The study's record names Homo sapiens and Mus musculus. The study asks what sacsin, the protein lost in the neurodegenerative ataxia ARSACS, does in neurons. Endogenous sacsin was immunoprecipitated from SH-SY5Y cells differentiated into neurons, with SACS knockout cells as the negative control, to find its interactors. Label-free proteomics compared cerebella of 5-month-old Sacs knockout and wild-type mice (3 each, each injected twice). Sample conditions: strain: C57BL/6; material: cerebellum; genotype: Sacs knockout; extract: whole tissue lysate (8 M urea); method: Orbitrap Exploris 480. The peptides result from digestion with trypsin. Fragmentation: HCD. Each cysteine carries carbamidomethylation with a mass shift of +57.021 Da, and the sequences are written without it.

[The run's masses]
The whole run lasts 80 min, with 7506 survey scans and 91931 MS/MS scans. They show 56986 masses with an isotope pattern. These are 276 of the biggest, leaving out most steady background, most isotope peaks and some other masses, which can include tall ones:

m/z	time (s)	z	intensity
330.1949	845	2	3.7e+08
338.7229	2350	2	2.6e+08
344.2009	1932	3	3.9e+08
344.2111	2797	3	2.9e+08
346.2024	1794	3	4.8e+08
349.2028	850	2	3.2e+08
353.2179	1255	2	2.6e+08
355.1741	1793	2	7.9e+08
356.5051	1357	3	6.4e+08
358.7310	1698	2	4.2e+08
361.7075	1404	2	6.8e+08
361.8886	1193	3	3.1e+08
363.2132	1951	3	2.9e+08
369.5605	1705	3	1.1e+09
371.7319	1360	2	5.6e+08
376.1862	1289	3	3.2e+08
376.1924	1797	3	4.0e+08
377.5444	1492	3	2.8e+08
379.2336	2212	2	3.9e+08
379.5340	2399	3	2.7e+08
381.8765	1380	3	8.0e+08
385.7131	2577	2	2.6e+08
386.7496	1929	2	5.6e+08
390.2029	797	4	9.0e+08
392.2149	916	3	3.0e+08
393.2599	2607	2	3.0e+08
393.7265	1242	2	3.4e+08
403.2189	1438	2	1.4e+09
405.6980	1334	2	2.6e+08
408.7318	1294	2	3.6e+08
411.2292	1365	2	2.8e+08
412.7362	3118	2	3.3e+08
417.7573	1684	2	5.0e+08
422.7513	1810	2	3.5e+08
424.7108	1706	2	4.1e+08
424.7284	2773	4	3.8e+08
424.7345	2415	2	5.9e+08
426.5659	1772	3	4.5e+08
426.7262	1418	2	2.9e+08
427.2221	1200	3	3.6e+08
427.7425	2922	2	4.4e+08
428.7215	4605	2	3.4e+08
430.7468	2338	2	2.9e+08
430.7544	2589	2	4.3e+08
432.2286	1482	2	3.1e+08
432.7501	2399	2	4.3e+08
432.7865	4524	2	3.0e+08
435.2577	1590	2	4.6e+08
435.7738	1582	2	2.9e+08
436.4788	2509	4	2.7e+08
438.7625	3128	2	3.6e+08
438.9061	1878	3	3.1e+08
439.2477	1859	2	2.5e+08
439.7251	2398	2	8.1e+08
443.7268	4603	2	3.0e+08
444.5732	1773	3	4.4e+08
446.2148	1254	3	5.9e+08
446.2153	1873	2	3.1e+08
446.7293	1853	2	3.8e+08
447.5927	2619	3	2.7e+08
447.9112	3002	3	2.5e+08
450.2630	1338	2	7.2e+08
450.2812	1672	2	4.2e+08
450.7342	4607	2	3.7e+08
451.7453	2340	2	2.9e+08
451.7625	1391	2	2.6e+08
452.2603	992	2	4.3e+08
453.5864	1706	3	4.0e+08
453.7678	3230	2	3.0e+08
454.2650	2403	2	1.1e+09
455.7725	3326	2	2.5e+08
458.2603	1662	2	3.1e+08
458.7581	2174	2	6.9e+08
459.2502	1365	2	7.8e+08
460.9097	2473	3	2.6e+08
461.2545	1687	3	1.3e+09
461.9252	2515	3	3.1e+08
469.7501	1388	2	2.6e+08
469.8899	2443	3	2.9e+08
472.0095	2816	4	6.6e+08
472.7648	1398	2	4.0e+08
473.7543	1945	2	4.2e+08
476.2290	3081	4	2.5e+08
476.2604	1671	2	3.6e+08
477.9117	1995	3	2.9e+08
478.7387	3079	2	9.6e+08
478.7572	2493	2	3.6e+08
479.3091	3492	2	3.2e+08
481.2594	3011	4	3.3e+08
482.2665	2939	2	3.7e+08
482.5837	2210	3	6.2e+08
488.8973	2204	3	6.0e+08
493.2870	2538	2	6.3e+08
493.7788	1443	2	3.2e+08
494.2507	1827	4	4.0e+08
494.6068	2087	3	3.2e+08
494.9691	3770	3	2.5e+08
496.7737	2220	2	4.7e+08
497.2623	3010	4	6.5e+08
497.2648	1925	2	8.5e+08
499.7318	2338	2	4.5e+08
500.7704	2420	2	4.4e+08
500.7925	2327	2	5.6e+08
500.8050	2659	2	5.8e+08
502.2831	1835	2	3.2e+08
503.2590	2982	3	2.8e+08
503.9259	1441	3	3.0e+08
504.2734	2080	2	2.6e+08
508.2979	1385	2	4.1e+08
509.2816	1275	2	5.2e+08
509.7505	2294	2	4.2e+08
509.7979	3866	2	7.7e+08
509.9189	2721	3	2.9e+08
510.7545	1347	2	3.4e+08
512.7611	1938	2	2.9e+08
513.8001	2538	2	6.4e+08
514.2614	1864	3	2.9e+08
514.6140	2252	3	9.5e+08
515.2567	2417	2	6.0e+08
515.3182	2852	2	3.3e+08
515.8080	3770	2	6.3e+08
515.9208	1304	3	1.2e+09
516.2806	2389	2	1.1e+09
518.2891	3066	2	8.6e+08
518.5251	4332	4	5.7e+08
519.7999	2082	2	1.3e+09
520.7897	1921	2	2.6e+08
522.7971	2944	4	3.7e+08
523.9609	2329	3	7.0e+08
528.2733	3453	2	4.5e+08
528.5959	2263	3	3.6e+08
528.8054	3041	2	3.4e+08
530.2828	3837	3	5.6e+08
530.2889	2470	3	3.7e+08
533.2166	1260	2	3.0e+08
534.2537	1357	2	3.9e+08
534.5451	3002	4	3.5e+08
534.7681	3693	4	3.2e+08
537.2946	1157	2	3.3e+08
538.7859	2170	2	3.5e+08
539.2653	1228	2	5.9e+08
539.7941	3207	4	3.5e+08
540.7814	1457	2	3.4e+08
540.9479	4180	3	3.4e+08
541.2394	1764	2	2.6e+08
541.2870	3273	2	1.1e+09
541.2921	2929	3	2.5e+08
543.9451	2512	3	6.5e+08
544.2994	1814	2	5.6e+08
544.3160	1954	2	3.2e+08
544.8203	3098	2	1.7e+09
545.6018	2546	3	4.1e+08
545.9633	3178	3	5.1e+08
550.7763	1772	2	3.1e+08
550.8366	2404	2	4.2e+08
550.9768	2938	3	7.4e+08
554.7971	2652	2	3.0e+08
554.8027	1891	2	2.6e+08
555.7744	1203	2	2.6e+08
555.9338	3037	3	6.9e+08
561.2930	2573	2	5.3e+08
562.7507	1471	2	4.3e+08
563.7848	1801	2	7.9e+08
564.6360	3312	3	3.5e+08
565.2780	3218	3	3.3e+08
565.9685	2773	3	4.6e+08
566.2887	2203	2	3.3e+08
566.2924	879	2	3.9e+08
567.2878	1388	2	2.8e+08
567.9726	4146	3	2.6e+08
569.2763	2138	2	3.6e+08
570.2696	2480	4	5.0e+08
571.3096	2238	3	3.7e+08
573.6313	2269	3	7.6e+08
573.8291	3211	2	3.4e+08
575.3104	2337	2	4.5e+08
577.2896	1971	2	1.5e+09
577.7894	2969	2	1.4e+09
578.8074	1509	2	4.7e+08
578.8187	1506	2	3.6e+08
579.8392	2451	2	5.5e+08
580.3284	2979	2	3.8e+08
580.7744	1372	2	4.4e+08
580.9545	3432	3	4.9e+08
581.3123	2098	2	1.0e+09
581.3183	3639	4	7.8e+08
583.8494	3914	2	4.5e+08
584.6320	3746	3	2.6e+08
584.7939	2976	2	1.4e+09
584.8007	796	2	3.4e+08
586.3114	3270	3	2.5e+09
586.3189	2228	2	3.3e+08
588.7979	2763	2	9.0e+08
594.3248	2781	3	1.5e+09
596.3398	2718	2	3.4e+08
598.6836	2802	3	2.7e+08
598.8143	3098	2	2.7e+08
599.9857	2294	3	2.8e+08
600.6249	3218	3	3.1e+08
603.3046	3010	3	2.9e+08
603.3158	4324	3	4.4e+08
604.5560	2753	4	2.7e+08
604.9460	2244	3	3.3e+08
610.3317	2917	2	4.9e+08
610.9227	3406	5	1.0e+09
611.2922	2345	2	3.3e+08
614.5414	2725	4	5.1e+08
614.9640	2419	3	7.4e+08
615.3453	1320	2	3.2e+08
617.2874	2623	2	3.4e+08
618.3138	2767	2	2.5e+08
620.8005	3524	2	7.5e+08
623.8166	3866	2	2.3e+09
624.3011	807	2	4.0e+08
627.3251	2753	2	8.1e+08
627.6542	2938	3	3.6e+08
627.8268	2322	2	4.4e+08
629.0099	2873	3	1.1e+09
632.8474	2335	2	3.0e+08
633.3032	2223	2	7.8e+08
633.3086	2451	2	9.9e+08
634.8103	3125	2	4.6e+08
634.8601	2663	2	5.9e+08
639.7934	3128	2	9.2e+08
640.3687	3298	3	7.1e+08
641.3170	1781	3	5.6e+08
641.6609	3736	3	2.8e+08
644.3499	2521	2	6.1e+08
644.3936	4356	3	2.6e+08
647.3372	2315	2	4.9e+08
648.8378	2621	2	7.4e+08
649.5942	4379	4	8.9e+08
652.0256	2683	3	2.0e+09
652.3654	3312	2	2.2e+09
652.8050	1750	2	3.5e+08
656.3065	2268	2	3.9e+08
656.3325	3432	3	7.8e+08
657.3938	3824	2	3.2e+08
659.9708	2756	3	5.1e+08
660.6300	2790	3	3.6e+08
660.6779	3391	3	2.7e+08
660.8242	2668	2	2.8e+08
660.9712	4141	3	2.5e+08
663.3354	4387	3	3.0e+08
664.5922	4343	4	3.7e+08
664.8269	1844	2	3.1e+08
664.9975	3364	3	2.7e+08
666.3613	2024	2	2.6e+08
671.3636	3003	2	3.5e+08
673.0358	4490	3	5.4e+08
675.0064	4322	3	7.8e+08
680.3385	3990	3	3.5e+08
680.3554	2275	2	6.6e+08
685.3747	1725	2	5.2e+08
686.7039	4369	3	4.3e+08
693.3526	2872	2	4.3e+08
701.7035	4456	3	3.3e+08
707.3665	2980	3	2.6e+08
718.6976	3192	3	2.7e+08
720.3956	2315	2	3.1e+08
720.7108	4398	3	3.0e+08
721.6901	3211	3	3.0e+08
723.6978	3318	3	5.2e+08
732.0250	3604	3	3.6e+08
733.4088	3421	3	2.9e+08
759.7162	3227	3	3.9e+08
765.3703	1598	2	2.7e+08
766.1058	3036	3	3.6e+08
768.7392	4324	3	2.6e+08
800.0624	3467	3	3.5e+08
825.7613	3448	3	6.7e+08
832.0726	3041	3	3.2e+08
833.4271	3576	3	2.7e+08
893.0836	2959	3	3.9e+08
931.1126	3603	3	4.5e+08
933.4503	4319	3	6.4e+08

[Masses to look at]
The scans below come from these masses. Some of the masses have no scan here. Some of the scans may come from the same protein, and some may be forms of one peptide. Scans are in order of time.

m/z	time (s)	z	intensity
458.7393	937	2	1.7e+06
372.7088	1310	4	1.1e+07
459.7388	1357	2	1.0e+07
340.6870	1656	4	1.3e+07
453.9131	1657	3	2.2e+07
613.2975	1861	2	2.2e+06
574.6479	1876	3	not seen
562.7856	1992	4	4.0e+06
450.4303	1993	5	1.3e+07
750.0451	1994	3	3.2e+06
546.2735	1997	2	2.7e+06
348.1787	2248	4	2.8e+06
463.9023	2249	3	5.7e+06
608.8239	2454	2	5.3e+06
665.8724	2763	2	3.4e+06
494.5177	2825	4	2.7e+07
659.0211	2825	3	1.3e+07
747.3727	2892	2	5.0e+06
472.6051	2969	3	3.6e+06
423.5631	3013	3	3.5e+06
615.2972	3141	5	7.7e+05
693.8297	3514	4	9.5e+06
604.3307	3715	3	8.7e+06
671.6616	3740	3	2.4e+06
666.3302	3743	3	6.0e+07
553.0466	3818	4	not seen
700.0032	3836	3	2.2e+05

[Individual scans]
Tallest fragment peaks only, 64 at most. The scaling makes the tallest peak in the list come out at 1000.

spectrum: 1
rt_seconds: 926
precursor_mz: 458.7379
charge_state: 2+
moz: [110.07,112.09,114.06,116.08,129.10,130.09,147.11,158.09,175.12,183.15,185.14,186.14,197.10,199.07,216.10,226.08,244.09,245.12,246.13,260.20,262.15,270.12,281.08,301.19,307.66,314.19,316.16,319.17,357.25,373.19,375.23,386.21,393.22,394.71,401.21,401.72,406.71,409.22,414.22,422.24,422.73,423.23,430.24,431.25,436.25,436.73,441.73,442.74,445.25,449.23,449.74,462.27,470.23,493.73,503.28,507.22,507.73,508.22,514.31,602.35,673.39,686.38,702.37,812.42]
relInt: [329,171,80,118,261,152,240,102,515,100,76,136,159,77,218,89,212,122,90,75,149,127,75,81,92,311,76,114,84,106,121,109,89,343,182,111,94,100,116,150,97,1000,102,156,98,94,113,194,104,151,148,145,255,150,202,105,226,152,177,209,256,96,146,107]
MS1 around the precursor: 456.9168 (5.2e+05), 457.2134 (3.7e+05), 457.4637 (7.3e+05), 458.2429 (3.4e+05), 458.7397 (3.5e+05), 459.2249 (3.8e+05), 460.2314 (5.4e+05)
Ions assigned:
147.11 y1 +K
260.20 y2 +I
503.28 y4 +EN
602.35 y5 +V
673.39 y6 +A
401.72 y7(2+) +E
244.09 b2 +NE
129.10 y1-H2O
130.09 y1-NH3
226.08 b2-H2O
216.10 a2
Possible peptides:
* NEAVENIK [very strong, 99%]
Source protein: Inactive phospholipase C-like protein 1 (Plcl1, Q3USB7)

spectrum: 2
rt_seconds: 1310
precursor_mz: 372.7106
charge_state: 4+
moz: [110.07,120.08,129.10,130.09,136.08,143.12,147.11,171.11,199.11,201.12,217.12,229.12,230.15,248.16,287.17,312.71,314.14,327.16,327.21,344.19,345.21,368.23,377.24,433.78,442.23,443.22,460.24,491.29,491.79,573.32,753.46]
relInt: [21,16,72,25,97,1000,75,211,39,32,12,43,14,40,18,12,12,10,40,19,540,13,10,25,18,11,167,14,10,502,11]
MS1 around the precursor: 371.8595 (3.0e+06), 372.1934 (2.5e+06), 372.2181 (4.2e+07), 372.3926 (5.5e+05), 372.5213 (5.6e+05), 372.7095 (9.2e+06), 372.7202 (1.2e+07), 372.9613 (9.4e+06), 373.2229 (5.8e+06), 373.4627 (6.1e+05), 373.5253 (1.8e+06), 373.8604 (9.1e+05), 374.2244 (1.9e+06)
Ions assigned:
147.11 y1 +K
312.71 y5(2+)
753.46 y6 +E
377.24 y6(2+)
433.78 y7(2+) +I
491.29 y8(2+) +D
230.15 b2 +KT
344.19 b3 +N
129.10 y1-H2O
130.09 y1-NH3
368.23 y6-H2O(2+)
327.16 b3-NH3
110.07 imm H
136.08 imm Y
Possible peptides:
* KTNYDIEHVIKK [strong, 90%]
Source protein: Annexin A6 (Anxa6, P14824)

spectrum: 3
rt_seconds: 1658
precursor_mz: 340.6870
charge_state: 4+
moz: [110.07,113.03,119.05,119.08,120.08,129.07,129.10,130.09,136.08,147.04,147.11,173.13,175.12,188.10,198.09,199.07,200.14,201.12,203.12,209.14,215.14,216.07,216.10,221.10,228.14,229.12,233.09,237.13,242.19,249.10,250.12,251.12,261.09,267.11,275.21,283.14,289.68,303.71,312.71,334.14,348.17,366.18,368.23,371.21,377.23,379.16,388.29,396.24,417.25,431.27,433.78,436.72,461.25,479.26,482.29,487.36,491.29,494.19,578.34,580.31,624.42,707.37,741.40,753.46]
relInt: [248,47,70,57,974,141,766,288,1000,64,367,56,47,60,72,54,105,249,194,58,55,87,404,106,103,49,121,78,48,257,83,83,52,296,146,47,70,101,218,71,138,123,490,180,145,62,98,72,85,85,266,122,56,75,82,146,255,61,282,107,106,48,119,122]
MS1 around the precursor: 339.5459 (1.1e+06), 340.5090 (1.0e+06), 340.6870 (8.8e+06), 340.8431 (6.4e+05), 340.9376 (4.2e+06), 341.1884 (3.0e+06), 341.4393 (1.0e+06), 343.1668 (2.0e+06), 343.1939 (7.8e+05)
Compared with scan 2, this peptide measures about 128.09 Da lighter. Recurring here: that scan's y1, y5(2+), y6, y6(2+), y7(2+) and y8(2+). Moved by the same mass: that scan's b3 to 216.10 (b2 here).
Ions assigned:
147.11 y1 +K
275.21 y2 +K
388.29 y3 +I
487.36 y4 +V
624.42 y5 +H
312.71 y5(2+)
753.46 y6 +E
377.23 y6(2+)
433.78 y7(2+) +I
491.29 y8(2+) +D
216.10 b2 +TN
379.16 b3 +Y
494.19 b4 +D
129.10 y1-H2O
130.09 y1-NH3
368.23 y6-H2O(2+)
482.29 y8-H2O(2+)
198.09 b2-H2O
199.07 b2-NH3
188.10 a2
201.12 internal DI-CO
209.14 internal HV-CO
229.12 internal DI
237.13 internal HV
242.19 internal IK
348.17 internal EHV-H2O
366.18 internal EHV
479.26 internal IEHV
110.07 imm H
136.08 imm Y
Possible peptides:
* TNYDIEHVIKK [very strong, 99%]
Source protein: Annexin A6 (Anxa6, P14824)

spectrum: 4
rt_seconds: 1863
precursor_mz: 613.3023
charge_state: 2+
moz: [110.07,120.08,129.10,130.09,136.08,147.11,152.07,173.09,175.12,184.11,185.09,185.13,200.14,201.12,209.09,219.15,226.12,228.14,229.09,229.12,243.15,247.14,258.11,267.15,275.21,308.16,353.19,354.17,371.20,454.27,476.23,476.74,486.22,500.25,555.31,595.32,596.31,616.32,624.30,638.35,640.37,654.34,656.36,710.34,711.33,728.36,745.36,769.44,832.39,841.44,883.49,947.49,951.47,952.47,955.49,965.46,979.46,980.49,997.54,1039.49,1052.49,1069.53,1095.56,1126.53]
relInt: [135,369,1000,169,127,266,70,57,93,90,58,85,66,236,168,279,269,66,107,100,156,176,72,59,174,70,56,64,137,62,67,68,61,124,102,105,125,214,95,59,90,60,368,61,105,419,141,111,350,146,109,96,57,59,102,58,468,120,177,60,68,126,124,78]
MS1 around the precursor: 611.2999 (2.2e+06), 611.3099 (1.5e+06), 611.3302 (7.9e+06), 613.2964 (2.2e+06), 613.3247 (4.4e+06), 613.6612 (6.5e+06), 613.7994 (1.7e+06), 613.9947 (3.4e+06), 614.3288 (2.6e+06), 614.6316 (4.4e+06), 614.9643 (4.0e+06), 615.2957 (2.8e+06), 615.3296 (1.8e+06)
Ions assigned:
175.12 y1 +R
616.32 y6
745.36 y7 +E
832.39 y8 +S
979.46 y9 +F
1126.53 y10 +F
247.14 b2 +VF
219.15 a2
258.11 internal EGA
120.08 imm F
Possible peptides:
* VFFSEGAQANR [very strong, 99%]
Source protein: Methylcrotonoyl-CoA carboxylase subunit alpha, mitochondrial (Mccc1, Q99MR8)

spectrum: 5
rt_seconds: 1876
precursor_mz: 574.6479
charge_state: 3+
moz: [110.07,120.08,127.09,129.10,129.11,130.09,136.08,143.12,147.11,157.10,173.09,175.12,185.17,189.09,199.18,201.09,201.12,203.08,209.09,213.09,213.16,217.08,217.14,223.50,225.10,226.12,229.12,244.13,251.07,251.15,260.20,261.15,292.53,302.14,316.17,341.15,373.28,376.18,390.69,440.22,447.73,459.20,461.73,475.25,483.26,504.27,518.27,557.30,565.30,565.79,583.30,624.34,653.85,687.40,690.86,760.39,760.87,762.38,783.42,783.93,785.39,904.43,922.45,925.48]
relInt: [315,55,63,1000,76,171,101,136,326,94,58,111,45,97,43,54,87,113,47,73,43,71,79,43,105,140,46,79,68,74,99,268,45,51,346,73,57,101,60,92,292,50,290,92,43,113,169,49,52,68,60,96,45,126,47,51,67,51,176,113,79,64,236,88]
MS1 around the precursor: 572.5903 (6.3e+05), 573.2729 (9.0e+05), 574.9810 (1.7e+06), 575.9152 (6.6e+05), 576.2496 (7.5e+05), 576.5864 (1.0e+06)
Ions assigned:
147.11 y1 +K
261.15 y2 +N
376.18 y3 +D
475.25 y4 +V
687.40 y6 +IV
783.42 y14(2+)
157.10 b2 +GV
244.13 b3 +S
785.39 b8
922.45 b9 +H
461.73 b9(2+)
518.27 b10(2+) +I
624.34 b12(2+) +IV
130.09 y1-NH3
229.12 y4-H2O(2+)
557.30 y5-NH3
226.12 b3-H2O
440.22 b5-H2O
904.43 b9-H2O
129.10 a2
185.17 internal IV-CO
213.16 internal IV
251.15 internal HI
302.14 internal SVD
110.07 imm H
129.11 imm R
Possible peptides:
* GVSVDRNGHIIVVDNK [very strong, 99%]
Source protein: Tripartite motif-containing protein 2 (Trim2, Q9ESN6)

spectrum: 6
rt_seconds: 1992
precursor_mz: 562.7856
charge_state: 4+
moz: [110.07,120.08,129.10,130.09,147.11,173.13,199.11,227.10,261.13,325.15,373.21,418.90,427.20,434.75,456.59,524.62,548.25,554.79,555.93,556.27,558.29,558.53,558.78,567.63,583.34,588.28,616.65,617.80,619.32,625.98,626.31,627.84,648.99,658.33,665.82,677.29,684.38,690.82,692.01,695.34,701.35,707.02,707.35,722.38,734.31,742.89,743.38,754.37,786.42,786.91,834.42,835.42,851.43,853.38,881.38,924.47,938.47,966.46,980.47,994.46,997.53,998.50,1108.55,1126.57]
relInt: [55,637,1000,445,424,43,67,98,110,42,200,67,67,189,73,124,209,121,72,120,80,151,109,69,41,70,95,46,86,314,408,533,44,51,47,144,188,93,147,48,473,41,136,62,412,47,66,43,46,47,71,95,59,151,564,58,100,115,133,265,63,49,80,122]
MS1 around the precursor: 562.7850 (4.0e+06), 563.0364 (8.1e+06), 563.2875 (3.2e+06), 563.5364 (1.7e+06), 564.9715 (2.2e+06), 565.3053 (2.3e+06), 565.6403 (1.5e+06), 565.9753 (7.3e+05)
Ions assigned:
147.11 y1 +K
373.21 y3 +PE
583.34 y5 +PL
434.75 y7(2+) +ER
997.53 y8 +E
1126.57 y9 +E
627.84 y10(2+) +K
418.90 y10(3+)
684.38 y11(2+) +I
456.59 y11(3+)
786.42 y13(2+) +GF
524.62 y13(3+)
567.63 y14(3+) +E
648.99 y16(3+) +ED
548.25 b4
677.29 b5 +E
734.31 b6 +G
881.38 b7 +F
994.46 b8 +I
626.31 b10(2+) +KE
690.82 b11(2+) +E
555.93 b13(3+) +ER
588.28 b14(3+) +P
938.47 b15(2+) +L
625.98 b15(3+)
658.33 b16(3+) +P
701.35 b17(3+) +E
129.10 y1-H2O
130.09 y1-NH3
554.79 y9-H2O(2+)
619.32 y10-NH3(2+)
853.38 a7
966.46 a8
558.29 parent-H2O(4+)
558.53 parent-NH3(4+)
199.11 internal PE-CO
227.10 internal PE
120.08 imm F
558.78 parent-NH3(4+) 13C
Possible peptides:
* FREDEGFIKEEERPLPEK [very strong, 99%]
Source protein: Potassium voltage-gated channel subfamily A member 1 (Kcna1, P16388)

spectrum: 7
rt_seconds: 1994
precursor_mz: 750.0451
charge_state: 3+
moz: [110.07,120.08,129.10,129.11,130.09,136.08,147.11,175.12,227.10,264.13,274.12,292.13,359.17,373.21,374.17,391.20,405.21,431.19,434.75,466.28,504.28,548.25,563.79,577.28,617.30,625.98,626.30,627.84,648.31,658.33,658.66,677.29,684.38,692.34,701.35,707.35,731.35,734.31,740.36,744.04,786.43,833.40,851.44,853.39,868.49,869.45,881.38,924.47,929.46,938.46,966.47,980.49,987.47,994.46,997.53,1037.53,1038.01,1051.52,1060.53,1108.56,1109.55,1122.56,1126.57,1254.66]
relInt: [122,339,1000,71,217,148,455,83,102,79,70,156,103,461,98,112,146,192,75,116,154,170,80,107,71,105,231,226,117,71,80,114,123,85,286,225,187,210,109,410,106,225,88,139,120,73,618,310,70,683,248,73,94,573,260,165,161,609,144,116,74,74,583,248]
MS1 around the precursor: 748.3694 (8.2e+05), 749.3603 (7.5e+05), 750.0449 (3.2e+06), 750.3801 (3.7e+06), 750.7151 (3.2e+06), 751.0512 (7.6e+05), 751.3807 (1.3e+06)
The same neutral mass as scan 6, at another charge and at about the same time. Shared peaks include that scan's y1, y3, y7(2+), y8, y9, y10(2+), y11(2+) and y13(2+).
Ions assigned:
147.11 y1 +K
373.21 y3 +PE
868.49 y7
434.75 y7(2+)
997.53 y8 +E
1126.57 y9 +E
563.79 y9(2+)
1254.66 y10 +K
627.84 y10(2+)
684.38 y11(2+) +I
786.43 y13(2+) +GF
548.25 b4
677.29 b5 +E
734.31 b6 +G
881.38 b7 +F
994.46 b8 +I
1122.56 b9 +K
626.30 b10(2+) +E
833.40 b13(2+) +EER
938.46 b15(2+) +PL
1051.52 b17(2+) +PE
129.10 y1-H2O
130.09 y1-NH3
1108.56 y9-H2O
1109.55 y9-NH3
617.30 b10-H2O(2+)
929.46 b15-H2O(2+)
966.47 a8
744.04 parent-H2O(3+)
227.10 internal PE
120.08 imm F
129.11 imm R
Possible peptides:
* FREDEGFIKEEERPLPEK [very strong, 99%]
Source protein: Potassium voltage-gated channel subfamily A member 1 (Kcna1, P16388)

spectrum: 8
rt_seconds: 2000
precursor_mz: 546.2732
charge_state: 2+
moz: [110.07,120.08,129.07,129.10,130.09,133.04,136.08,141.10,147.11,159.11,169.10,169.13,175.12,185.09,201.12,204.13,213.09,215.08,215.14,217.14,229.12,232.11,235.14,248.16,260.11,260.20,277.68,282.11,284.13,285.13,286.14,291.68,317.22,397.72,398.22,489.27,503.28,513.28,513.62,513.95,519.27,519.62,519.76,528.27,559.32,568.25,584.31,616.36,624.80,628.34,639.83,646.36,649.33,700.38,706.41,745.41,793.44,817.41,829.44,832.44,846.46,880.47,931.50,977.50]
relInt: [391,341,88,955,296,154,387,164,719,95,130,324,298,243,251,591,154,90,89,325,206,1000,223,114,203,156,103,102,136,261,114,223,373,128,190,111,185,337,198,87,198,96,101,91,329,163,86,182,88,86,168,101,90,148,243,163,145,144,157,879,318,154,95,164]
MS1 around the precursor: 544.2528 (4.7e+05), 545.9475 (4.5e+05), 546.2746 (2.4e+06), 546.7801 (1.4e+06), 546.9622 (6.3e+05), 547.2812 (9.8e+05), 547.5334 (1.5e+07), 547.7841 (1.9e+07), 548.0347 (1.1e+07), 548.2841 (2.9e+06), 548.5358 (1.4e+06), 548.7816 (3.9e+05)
Ions assigned:
147.11 y1 +K
204.13 y2 +G
317.22 y3 +L
503.28 y5 +GE
616.36 y6 +L
745.41 y7 +E
832.44 y8 +S
260.11 b2 +CV
129.10 y1-H2O
130.09 y1-NH3
133.04 a1
232.11 a2
Possible peptides:
* CVSELGELGK [very strong, 99%]
Source protein: V-type proton ATPase 116 kDa subunit a 1 (Atp6v0a1, Q9Z1G4)

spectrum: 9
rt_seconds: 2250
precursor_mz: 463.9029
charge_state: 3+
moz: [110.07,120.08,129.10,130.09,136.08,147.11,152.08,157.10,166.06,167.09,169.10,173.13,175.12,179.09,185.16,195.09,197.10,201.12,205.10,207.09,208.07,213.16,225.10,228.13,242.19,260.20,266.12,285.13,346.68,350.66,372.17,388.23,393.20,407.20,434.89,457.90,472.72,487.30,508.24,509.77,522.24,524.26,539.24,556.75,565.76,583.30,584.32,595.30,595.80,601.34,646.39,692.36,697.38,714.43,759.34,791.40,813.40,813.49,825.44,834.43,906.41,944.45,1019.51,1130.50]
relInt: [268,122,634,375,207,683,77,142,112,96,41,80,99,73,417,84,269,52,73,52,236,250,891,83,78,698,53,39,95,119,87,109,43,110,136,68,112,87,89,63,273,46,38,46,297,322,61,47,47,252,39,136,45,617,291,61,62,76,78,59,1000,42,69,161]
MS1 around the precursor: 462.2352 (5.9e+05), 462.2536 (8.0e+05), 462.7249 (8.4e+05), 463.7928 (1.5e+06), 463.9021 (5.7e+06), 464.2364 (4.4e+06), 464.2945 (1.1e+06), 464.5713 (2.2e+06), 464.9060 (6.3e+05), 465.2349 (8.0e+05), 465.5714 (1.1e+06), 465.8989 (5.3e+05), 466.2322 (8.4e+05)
Ions assigned:
147.11 y1 +K
260.20 y2 +L
509.77 y9(2+)
583.30 y10(2+) +F
434.89 y11(3+) +H
225.10 b2 +SH
372.17 b3 +F
350.66 b6(2+) +GRD
813.40 b7 +L
407.20 b7(2+)
472.72 b8(2+) +M
508.24 b9(2+) +A
1130.50 b10 +D
565.76 b10(2+)
129.10 y1-H2O
130.09 y1-NH3
242.19 y2-H2O
207.09 b2-H2O
556.75 b10-H2O(2+)
197.10 a2
457.90 parent-H2O(3+)
285.13 internal HF
110.07 imm H
120.08 imm F
Possible peptides:
* SHFGRDLMADLK [very strong, 99%]
Source protein: Annexin A6 (Anxa6, P14824)
Likely interfering peptide: IVINVGGVR (2+, m/z 463.79): y1 175.12, b2 213.16, y4 388.23, y5 487.30, y6 601.34, y7 714.43, y8 813.49

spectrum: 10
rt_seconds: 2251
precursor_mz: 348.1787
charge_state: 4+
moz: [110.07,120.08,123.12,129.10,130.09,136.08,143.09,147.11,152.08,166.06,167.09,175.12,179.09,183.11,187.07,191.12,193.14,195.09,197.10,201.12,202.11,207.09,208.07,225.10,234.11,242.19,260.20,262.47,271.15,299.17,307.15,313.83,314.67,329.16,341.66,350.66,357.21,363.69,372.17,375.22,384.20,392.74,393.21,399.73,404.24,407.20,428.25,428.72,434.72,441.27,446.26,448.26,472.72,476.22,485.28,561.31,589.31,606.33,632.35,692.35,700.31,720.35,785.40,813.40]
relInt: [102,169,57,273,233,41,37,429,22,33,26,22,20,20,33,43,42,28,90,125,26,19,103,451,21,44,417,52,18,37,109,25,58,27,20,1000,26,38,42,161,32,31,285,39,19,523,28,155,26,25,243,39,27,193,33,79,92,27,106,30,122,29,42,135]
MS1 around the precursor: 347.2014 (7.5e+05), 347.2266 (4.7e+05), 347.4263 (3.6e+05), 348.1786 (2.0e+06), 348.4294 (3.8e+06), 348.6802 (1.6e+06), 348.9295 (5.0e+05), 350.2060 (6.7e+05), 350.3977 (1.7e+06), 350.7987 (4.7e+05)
The same neutral mass as scan 9, in a different charge state and at about the same time. Shared peaks include scan 9's b2, b3, b6(2+), b7, b7(2+), b8(2+), y1 and y2.
Ions assigned:
147.11 y1 +K
260.20 y2 +L
375.22 y3 +D
446.26 y4 +A
225.10 b2 +SH
372.17 b3 +F
700.31 b6 +GRD
350.66 b6(2+)
234.11 b6(3+)
813.40 b7 +L
407.20 b7(2+)
472.72 b8(2+) +M
129.10 y1-H2O
130.09 y1-NH3
242.19 y2-H2O
357.21 y3-H2O
428.25 y4-H2O
207.09 b2-H2O
341.66 b6-H2O(2+)
197.10 a2
785.40 a7
187.07 internal AD
329.16 internal GRD
476.22 internal FGRD
110.07 imm H
120.08 imm F
Possible peptides:
* SHFGRDLMADLK [very strong, 99%]
Source protein: Annexin A6 (Anxa6, P14824)

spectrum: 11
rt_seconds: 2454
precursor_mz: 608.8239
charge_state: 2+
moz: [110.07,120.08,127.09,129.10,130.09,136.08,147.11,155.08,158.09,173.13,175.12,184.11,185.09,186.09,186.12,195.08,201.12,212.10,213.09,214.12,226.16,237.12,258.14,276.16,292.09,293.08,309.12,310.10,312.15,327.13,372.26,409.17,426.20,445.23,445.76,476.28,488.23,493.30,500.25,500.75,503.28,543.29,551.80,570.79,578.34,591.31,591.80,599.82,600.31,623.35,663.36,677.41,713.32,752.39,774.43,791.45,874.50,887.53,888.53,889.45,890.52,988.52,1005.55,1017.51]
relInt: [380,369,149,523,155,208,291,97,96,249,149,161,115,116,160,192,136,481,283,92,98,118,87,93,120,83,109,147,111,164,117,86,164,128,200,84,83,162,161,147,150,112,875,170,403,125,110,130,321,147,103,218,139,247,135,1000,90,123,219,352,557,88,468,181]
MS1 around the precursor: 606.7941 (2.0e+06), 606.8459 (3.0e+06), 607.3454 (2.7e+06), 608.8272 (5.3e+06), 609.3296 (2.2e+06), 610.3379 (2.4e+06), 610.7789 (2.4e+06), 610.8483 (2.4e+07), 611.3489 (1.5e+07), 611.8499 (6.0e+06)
Ions assigned:
147.11 y1 +K
578.34 y4 +FQR
677.41 y5 +V
791.45 y6 +N
890.52 y7 +V
445.76 y7(2+)
1005.55 y8 +D
503.28 y8(2+)
551.80 y9(2+) +P
212.10 b2 +NP
327.13 b3 +D
426.20 b4 +V
129.10 y1-H2O
130.09 y1-NH3
774.43 y6-NH3
988.52 y8-NH3
543.29 y9-NH3(2+)
195.08 b2-NH3
309.12 b3-H2O
310.10 b3-NH3
409.17 b4-NH3
184.11 a2
599.82 parent-H2O(2+)
600.31 parent-NH3(2+)
185.09 internal PD-CO
186.12 internal VN-CO
213.09 internal PD
214.12 internal VN
312.15 internal PDV
120.08 imm F
Possible peptides:
* NPDVNVFQRK [very strong, 99%]
Source protein: V-type proton ATPase 116 kDa subunit a 1 (Atp6v0a1, Q9Z1G4)

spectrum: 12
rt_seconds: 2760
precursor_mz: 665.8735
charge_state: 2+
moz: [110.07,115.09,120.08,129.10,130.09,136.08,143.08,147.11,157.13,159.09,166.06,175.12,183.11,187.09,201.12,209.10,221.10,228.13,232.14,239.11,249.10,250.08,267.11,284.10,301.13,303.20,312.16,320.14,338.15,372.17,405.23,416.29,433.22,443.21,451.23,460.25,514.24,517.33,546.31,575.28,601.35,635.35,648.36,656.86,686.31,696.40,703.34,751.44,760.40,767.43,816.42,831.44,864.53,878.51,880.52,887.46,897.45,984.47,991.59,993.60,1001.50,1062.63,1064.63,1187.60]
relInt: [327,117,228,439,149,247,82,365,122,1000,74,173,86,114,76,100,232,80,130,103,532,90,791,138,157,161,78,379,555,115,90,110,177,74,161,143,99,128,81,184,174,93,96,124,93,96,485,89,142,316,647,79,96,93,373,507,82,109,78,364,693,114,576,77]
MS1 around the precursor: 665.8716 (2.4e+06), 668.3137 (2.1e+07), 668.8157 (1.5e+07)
Ions assigned: no assignments
Possible peptides: no confident match

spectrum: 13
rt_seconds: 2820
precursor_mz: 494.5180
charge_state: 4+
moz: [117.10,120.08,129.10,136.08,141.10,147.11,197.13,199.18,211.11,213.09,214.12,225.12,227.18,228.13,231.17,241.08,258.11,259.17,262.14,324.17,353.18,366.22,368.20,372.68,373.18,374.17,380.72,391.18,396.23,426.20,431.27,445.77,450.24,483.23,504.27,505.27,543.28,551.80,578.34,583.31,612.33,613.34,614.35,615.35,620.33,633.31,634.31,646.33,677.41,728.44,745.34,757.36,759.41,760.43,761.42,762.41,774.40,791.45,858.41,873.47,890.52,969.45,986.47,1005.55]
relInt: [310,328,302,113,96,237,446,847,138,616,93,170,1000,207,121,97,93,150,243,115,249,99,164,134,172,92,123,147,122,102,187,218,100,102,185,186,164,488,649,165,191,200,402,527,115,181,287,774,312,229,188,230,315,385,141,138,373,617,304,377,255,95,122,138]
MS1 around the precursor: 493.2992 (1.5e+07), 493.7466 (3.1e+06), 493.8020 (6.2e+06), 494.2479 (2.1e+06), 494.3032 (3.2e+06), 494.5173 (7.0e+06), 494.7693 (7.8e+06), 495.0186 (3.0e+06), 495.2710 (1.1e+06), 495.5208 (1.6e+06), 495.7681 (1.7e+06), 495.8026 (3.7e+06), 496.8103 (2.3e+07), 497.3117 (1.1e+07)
Against scan 11, the neutral mass is about 758.41 Da heavier. Shared peaks include scan 11's y1, y4, y5, y6, y7, y7(2+), y8 and y9(2+).
Ions assigned:
147.11 y1 +K
431.27 y3 +QR
578.34 y4 +F
677.41 y5 +V
791.45 y6 +N
396.23 y6(2+)
890.52 y7 +V
445.77 y7(2+)
1005.55 y8 +D
551.80 y9(2+) +P
368.20 y9(3+)
583.31 y14(3+)
228.13 b2 +VQ
646.33 b5 +FRD
759.41 b6 +L
873.47 b7 +N
543.28 b9(2+) +PD
129.10 y1-H2O
211.11 b2-NH3
426.20 internal NPDV
120.08 imm F
Possible peptides:
* VQFRDLNPDVNVFQRK [very strong, 99%]
Source protein: V-type proton ATPase 116 kDa subunit a 1 (Atp6v0a1, Q9Z1G4)

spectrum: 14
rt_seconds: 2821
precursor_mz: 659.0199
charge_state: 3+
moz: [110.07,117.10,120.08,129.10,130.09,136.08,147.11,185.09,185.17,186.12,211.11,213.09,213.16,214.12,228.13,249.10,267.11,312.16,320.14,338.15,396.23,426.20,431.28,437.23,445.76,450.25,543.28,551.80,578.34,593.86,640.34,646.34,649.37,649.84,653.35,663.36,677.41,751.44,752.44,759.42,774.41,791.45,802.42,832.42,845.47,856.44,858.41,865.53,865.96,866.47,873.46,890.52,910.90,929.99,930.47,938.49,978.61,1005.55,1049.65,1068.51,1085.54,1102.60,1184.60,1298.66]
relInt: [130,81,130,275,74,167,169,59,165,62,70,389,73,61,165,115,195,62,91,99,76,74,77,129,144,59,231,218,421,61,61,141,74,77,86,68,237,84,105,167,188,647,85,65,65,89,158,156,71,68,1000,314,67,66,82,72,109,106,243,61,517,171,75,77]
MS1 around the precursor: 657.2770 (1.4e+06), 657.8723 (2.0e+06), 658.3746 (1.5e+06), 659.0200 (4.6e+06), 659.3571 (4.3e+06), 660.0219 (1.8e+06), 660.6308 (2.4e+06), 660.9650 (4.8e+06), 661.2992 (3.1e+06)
The same neutral mass as scan 13, at another charge and at about the same time. The peaks in common include scan 13's y4, y5, y6, y6(2+), y7, y7(2+), y8 and y9(2+).
Ions assigned:
147.11 y1 +K
431.28 y3 +QR
578.34 y4 +F
677.41 y5 +V
791.45 y6 +N
396.23 y6(2+)
890.52 y7 +V
445.76 y7(2+)
1005.55 y8 +D
1102.60 y9 +P
551.80 y9(2+)
938.49 y15(2+)
228.13 b2 +VQ
646.34 b5 +FRD
759.42 b6 +L
873.46 b7 +N
437.23 b7(2+)
1085.54 b9 +PD
543.28 b9(2+)
1184.60 b10 +V
1298.66 b11 +N
649.84 b11(2+)
129.10 y1-H2O
130.09 y1-NH3
865.96 y14-NH3(2+)
929.99 y15-NH3(2+)
211.11 b2-NH3
856.44 b7-NH3
1068.51 b9-NH3
845.47 a7
653.35 parent-NH3(3+)
185.09 internal PD-CO
186.12 internal VN-CO
213.09 internal PD
214.12 internal VN
312.16 internal PDV
426.20 internal NPDV
120.08 imm F
Possible peptides:
* VQFRDLNPDVNVFQRK [very strong, 99%]
Source protein: V-type proton ATPase 116 kDa subunit a 1 (Atp6v0a1, Q9Z1G4)

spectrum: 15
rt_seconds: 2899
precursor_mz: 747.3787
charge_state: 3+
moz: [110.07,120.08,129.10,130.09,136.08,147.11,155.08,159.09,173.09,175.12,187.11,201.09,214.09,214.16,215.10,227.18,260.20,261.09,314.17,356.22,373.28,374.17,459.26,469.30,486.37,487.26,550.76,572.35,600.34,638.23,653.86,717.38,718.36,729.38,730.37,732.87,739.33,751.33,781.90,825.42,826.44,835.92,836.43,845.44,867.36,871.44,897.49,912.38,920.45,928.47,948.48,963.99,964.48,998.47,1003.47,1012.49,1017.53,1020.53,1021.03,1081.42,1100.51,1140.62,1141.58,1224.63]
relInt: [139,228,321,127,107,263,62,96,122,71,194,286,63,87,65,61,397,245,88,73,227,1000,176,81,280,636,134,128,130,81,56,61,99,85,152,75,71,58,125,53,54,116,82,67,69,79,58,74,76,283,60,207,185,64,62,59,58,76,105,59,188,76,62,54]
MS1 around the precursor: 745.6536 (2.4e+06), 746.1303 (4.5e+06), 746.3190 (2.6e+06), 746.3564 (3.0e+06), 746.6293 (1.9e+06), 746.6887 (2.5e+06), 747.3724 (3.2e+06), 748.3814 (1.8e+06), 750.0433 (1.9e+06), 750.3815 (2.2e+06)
Ions assigned:
147.11 y1 +K
260.20 y2 +L
717.38 y6
1003.47 y9 +GND
1100.51 y10 +P
550.76 y10(2+)
835.92 y15(2+)
871.44 y16(2+) +A
928.47 y17(2+) +N
963.99 y18(2+) +A
1020.53 y19(2+) +L
201.09 b2 +AE
314.17 b3 +L
1140.62 b11
129.10 y1-H2O
130.09 y1-NH3
173.09 a2
120.08 imm F
1021.03 y19(2+) 13C
Possible peptides:
* AELANAGRPLFPGNDVDDQLK [very strong, 99%]
Source protein: Cyclin-dependent kinase 5 (Cdk5, P49615)

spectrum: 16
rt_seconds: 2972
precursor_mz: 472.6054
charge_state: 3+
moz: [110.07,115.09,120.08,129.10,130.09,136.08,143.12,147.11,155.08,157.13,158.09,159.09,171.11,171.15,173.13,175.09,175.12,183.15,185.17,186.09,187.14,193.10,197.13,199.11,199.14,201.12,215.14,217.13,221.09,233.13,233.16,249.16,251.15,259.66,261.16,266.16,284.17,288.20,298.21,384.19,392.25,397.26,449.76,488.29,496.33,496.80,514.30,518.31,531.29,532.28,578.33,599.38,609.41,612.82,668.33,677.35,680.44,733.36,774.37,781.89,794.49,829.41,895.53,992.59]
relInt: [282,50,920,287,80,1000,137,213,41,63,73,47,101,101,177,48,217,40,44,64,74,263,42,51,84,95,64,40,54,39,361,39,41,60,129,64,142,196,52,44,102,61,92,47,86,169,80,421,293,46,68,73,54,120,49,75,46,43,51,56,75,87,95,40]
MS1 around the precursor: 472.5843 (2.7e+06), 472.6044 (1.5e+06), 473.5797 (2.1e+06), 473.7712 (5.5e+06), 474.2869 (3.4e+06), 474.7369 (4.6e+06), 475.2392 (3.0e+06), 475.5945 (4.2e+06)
Ions assigned:
147.11 y1 +K
284.17 y2 +H
397.26 y3 +I
496.33 y4 +V
609.41 y5 +L
680.44 y6 +A
794.49 y7 +N
895.53 y8 +T
992.59 y9 +P
496.80 y9(2+)
578.33 y10(2+) +Y
261.16 b2 +FL
129.10 y1-H2O
130.09 y1-NH3
266.16 y2-H2O
488.29 y9-NH3(2+)
233.16 a2
158.09 internal NA-CO
171.11 internal PT-CO
186.09 internal NA
199.11 internal PT
251.15 internal IH
384.19 internal PTNA
110.07 imm H
120.08 imm F
136.08 imm Y
Possible peptides:
* FLYPTNALVIHK [very strong, 99%]
Source protein: CDK5 and ABL1 enzyme substrate 2 (Cables2, Q8K3M5)

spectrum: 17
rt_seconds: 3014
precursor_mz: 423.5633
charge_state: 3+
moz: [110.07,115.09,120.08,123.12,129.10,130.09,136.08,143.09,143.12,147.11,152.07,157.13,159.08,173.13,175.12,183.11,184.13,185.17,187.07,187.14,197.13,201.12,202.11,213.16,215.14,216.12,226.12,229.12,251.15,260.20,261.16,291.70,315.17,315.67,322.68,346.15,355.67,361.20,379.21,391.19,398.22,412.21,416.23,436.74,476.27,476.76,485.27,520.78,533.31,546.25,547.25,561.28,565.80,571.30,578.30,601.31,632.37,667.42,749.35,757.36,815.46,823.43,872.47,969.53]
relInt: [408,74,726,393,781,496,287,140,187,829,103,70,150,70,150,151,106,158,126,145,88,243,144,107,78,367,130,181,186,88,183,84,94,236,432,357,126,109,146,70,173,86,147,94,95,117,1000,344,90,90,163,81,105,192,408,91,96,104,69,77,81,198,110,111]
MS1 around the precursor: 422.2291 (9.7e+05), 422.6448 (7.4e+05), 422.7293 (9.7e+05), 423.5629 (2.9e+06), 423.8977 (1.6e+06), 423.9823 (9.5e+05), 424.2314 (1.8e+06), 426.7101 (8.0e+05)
Ions assigned:
147.11 y1 +K
260.20 y2 +I
815.46 y6
872.47 y7 +G
436.74 y7(2+)
969.53 y8 +P
485.27 y8(2+)
520.78 y9(2+) +A
578.30 y10(2+) +D
229.12 b2 +ID
129.10 y1-H2O
130.09 y1-NH3
476.27 y8-H2O(2+)
476.76 y8-NH3(2+)
201.12 a2
159.08 internal DA-CO
187.07 internal DA
226.12 internal APG
110.07 imm H
120.08 imm F
Possible peptides:
* IDAPGHRDFIK [very strong, 99%]
Source protein: Elongation factor 1-alpha 1 (Eef1a1, P10126) (or a close relative)

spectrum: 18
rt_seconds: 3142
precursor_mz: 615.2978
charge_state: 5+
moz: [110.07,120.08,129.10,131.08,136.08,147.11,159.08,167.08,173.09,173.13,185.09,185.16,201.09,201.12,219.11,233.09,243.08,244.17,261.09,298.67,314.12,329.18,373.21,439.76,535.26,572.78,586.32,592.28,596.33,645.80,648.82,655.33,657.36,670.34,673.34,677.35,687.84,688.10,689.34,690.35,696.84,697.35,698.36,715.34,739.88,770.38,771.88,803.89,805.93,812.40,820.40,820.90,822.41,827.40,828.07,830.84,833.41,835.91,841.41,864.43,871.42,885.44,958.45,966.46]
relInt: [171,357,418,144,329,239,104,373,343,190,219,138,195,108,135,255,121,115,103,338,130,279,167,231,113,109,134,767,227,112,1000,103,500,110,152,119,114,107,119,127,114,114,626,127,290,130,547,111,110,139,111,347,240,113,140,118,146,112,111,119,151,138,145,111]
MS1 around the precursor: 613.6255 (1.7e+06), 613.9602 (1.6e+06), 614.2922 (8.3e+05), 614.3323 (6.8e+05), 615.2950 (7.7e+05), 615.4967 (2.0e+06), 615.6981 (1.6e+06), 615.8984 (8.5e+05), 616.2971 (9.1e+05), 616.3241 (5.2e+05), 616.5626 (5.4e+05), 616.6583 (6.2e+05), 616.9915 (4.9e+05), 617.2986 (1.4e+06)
Ions assigned:
596.33 y4
298.67 y4(2+)
535.26 y8(2+)
592.28 y9(2+) +N
648.82 y10(2+) +L
698.36 y11(2+) +V
771.88 y12(2+) +M(ox)
835.91 y13(2+) +Q
833.41 y20(3+)
885.44 y22(3+) +GV
261.09 b2 +EM
739.88 y12-CH4SO(2+)
827.40 y13-NH3(2+)
243.08 b2-H2O
314.12 b3-H2O
233.09 a2
110.07 imm H
Possible peptides:
* EMASGVNTRIDDLQM(ox)VLNQTEDHRQR [strong, 90%]
Source protein: V-type proton ATPase 116 kDa subunit a 1 (Atp6v0a1, Q9Z1G4)

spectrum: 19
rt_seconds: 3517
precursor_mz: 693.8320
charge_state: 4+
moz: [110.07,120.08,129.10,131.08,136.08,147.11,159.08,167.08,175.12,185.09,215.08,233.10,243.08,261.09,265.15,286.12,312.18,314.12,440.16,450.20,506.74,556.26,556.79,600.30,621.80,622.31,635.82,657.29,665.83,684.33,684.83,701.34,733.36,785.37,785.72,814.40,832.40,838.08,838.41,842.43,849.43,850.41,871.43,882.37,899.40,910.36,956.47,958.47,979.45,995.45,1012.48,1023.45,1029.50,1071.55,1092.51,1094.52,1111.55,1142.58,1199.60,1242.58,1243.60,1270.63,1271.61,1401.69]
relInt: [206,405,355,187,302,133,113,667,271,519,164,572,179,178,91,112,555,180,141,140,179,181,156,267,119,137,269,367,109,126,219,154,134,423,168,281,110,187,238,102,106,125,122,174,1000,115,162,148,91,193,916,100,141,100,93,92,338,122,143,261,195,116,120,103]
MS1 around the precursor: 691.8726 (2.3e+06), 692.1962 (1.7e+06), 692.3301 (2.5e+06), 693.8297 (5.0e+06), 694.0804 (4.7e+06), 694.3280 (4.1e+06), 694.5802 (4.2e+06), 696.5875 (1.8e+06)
Against scan 18, this peptide measures about 300.15 Da lighter. Shared peaks include that scan's b2. Shifted by that mass, divided by the ion's charge: that scan's y12(2+) to 621.80 (y10(2+) here), y20(3+) to 733.36 (y18(3+) here).
Ions assigned:
175.12 y1 +R
312.18 y2 +H
657.29 y5 +TED
899.40 y7 +NQ
450.20 y7(2+)
1012.48 y8 +L
506.74 y8(2+)
1111.55 y9 +V
1242.58 y10 +M
621.80 y10(2+)
733.36 y18(3+)
814.40 y21(3+) +SGV
838.08 y22(3+) +A
261.09 b2 +EM
882.37 y7-NH3
995.45 y8-NH3
1094.52 y9-NH3
243.08 b2-H2O
314.12 b3-H2O
233.10 a2
131.08 internal AS-CO
159.08 internal AS
110.07 imm H
Possible peptides:
* EMASGVNTRIDDLQMVLNQTEDHR [strong, 90%]
Source protein: V-type proton ATPase 116 kDa subunit a 1 (Atp6v0a1, Q9Z1G4)

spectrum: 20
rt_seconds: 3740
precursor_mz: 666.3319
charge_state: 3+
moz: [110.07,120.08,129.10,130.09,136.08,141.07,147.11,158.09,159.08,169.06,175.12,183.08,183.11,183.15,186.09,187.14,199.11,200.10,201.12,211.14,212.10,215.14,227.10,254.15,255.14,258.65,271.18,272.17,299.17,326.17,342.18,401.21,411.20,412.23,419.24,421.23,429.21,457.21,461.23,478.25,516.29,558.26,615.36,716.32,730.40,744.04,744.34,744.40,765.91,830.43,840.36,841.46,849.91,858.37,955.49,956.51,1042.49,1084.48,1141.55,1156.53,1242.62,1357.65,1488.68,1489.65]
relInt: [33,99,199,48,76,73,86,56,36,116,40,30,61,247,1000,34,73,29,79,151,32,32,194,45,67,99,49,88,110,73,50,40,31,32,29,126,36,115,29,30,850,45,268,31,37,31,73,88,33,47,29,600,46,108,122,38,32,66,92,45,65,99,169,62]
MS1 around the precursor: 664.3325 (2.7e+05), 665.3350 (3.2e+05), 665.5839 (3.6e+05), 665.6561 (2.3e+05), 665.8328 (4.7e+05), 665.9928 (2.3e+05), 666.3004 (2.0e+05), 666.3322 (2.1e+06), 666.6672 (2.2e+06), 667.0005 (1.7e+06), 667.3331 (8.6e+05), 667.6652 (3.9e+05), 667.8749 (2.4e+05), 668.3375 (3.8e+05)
Ions assigned:
175.12 y1 +R
272.17 y2 +P
419.24 y3 +F
516.29 y4 +P
258.65 y4(2+)
615.36 y5 +V
744.40 y6 +E
841.46 y7 +P
421.23 y7(2+)
955.49 y8 +N
478.25 y8(2+)
1141.55 y10 +GE
1242.62 y11 +T
1357.65 y12 +D
1488.68 y13 +M
849.91 y15(2+) +PI
186.09 b2 +AN
299.17 b3 +I
1042.49 b10
1156.53 b11 +N
255.14 y2-NH3
412.23 y7-H2O(2+)
169.06 b2-NH3
158.09 a2
271.18 a3
141.07 internal TG-H2O
159.08 internal TG
183.15 internal IP-CO
199.11 internal PE-CO
211.14 internal IP
212.10 internal NP
227.10 internal PE
326.17 internal PEV
342.18 internal PIM
457.21 internal PIMD
558.26 internal PIMDT
120.08 imm F
Possible peptides:
* ANIPIMDTGENPEVPFPR [very strong, 99%]
Source protein: V-type proton ATPase 116 kDa subunit a 1 (Atp6v0a1, Q9Z1G4)

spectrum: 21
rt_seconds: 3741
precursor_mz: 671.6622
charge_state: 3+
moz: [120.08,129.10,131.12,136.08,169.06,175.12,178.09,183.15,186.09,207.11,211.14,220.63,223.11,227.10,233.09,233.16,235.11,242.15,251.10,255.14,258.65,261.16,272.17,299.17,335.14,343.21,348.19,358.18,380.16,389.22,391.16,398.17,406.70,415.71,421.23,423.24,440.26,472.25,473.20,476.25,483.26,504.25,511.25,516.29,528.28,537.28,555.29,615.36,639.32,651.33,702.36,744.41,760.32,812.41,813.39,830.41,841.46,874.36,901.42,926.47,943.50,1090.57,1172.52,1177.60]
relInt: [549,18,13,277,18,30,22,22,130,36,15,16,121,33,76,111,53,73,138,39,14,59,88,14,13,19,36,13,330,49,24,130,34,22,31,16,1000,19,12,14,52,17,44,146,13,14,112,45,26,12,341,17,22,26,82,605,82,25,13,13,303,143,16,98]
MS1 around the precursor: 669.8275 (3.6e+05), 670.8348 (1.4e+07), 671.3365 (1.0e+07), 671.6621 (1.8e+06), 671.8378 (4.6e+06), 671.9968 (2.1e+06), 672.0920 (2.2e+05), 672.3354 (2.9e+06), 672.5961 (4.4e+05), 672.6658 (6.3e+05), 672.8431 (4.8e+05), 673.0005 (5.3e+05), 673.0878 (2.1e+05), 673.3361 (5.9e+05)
Relative to scan 20, the neutral mass is about 15.99 Da heavier. Recurring here: that scan's y1, y2, y4, y4(2+), y5, y6, y7 and y7(2+). Moved by the same mass: scan 20's b11 to 1172.52.
Ions assigned:
175.12 y1 +R
272.17 y2 +P
516.29 y4 +PF
258.65 y4(2+)
615.36 y5 +V
744.41 y6 +E
841.46 y7 +P
421.23 y7(2+)
186.09 b2 +AN
299.17 b3 +I
1172.52 b11
255.14 y2-NH3
169.06 b2-NH3
639.32 b6-NH3
358.18 internal PIM(ox)
473.20 internal PIM(ox)D
120.08 imm F
Possible peptides:
* ANIPIM(ox)DTGENPEVPFPR [strong, 90%]
Source protein: V-type proton ATPase 116 kDa subunit a 1 (Atp6v0a1, Q9Z1G4)

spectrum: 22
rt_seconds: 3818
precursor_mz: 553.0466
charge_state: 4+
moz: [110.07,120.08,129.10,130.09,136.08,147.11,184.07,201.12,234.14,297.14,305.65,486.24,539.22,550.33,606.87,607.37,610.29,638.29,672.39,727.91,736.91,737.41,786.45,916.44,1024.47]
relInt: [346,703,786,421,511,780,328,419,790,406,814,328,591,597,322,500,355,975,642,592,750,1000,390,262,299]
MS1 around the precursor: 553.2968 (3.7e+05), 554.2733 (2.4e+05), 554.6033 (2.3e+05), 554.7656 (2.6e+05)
Ions assigned:
147.11 y1 +K
234.14 y2 +S
550.33 y10(2+)
606.87 y11(2+) +L
672.39 y12(2+) +M
736.91 y13(2+) +E
786.45 y14(2+) +V
539.22 b5
638.29 b6 +V
129.10 y1-H2O
130.09 y1-NH3
727.91 y13-H2O(2+)
610.29 a6
201.12 internal LS
110.07 imm H
737.41 y13(2+) 13C
Possible peptides:
* SGHEQVVEMLLDRSAPILSK [strong, 90%]
Source protein: 480-kDa ankyrinG (Ank3, W6PPR4)

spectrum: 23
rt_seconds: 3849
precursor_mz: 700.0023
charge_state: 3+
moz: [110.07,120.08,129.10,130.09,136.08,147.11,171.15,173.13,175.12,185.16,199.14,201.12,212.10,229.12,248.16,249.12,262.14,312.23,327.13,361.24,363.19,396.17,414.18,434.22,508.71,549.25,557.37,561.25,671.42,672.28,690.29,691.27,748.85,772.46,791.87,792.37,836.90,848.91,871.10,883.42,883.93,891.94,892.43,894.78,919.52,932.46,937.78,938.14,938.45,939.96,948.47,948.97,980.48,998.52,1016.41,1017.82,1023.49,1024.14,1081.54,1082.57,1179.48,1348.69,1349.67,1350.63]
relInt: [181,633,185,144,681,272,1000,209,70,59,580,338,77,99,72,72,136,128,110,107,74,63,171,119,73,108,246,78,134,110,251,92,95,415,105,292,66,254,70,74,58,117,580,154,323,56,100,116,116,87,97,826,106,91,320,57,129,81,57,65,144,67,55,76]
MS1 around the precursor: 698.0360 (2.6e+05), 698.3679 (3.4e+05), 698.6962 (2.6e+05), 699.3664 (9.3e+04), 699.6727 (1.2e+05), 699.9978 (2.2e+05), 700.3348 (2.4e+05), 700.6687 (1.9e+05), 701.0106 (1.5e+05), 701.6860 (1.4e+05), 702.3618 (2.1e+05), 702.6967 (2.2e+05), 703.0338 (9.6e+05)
Ions assigned:
147.11 y1 +K
248.16 y2 +T
361.24 y3 +L
557.37 y5 +PV
671.42 y6 +N
772.46 y7 +T
919.52 y8 +F
1082.57 y9 +Y
414.18 b3 +EFH
561.25 b4 +F
690.29 b5 +E
1016.41 b8 +PND
508.71 b8(2+)
1179.48 b9 +Y
129.10 y1-H2O
130.09 y1-NH3
396.17 b3-H2O
672.28 b5-H2O
249.12 a2
327.13 internal PND
110.07 imm H
120.08 imm F
136.08 imm Y
Possible peptides:
* EFHFEPNDYFTNPVLTK [very strong, 99%]
Source protein: Nucleosome assembly protein 1-like 4 (Nap1l4, Q78ZA7)

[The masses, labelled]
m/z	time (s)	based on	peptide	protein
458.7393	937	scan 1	NEAVENIK	Plcl1
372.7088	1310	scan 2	KTNYDIEHVIKK	Anxa6
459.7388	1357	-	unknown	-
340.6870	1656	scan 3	TNYDIEHVIKK	Anxa6
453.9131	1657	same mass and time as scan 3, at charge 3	TNYDIEHVIKK	Anxa6
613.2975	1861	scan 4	VFFSEGAQANR	Mccc1
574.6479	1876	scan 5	GVSVDRNGHIIVVDNK	Trim2
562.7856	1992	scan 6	FREDEGFIKEEERPLPEK	Kcna1
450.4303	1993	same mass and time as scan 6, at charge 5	FREDEGFIKEEERPLPEK	Kcna1
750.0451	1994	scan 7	FREDEGFIKEEERPLPEK	Kcna1
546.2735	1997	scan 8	CVSELGELGK	Atp6v0a1
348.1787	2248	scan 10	SHFGRDLMADLK	Anxa6
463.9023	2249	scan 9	SHFGRDLMADLK	Anxa6
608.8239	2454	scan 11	NPDVNVFQRK	Atp6v0a1
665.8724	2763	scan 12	unknown	-
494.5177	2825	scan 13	VQFRDLNPDVNVFQRK	Atp6v0a1
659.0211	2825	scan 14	VQFRDLNPDVNVFQRK	Atp6v0a1
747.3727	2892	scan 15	AELANAGRPLFPGNDVDDQLK	Cdk5
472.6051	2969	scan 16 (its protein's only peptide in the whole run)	FLYPTNALVIHK	Cables2 (rests on one peptide)
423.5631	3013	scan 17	IDAPGHRDFIK	Eef1a1 (or a close relative)
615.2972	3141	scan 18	EMASGVNTRIDDLQM(ox)VLNQTEDHRQR	Atp6v0a1
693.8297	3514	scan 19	EMASGVNTRIDDLQMVLNQTEDHR	Atp6v0a1
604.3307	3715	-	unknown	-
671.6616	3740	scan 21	ANIPIM(ox)DTGENPEVPFPR	Atp6v0a1
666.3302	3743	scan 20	ANIPIMDTGENPEVPFPR	Atp6v0a1
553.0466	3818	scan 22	SGHEQVVEMLLDRSAPILSK	Ank3
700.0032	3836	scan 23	EFHFEPNDYFTNPVLTK	Nap1l4

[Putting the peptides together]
- Scans 2, 3, 9 and 10: 3 peptides of Annexin A6 (Anxa6, P14824). These scans cover residues 407-418 and 569-580 of its 673 residues.
- Scans 8, 11, 13, 14, 18, 19, 20 and 21: 6 peptides of V-type proton ATPase 116 kDa subunit a 1 (Atp6v0a1, Q9Z1G4). These scans cover residues 25-50, 75-92 and 263-288 of its 839 residues.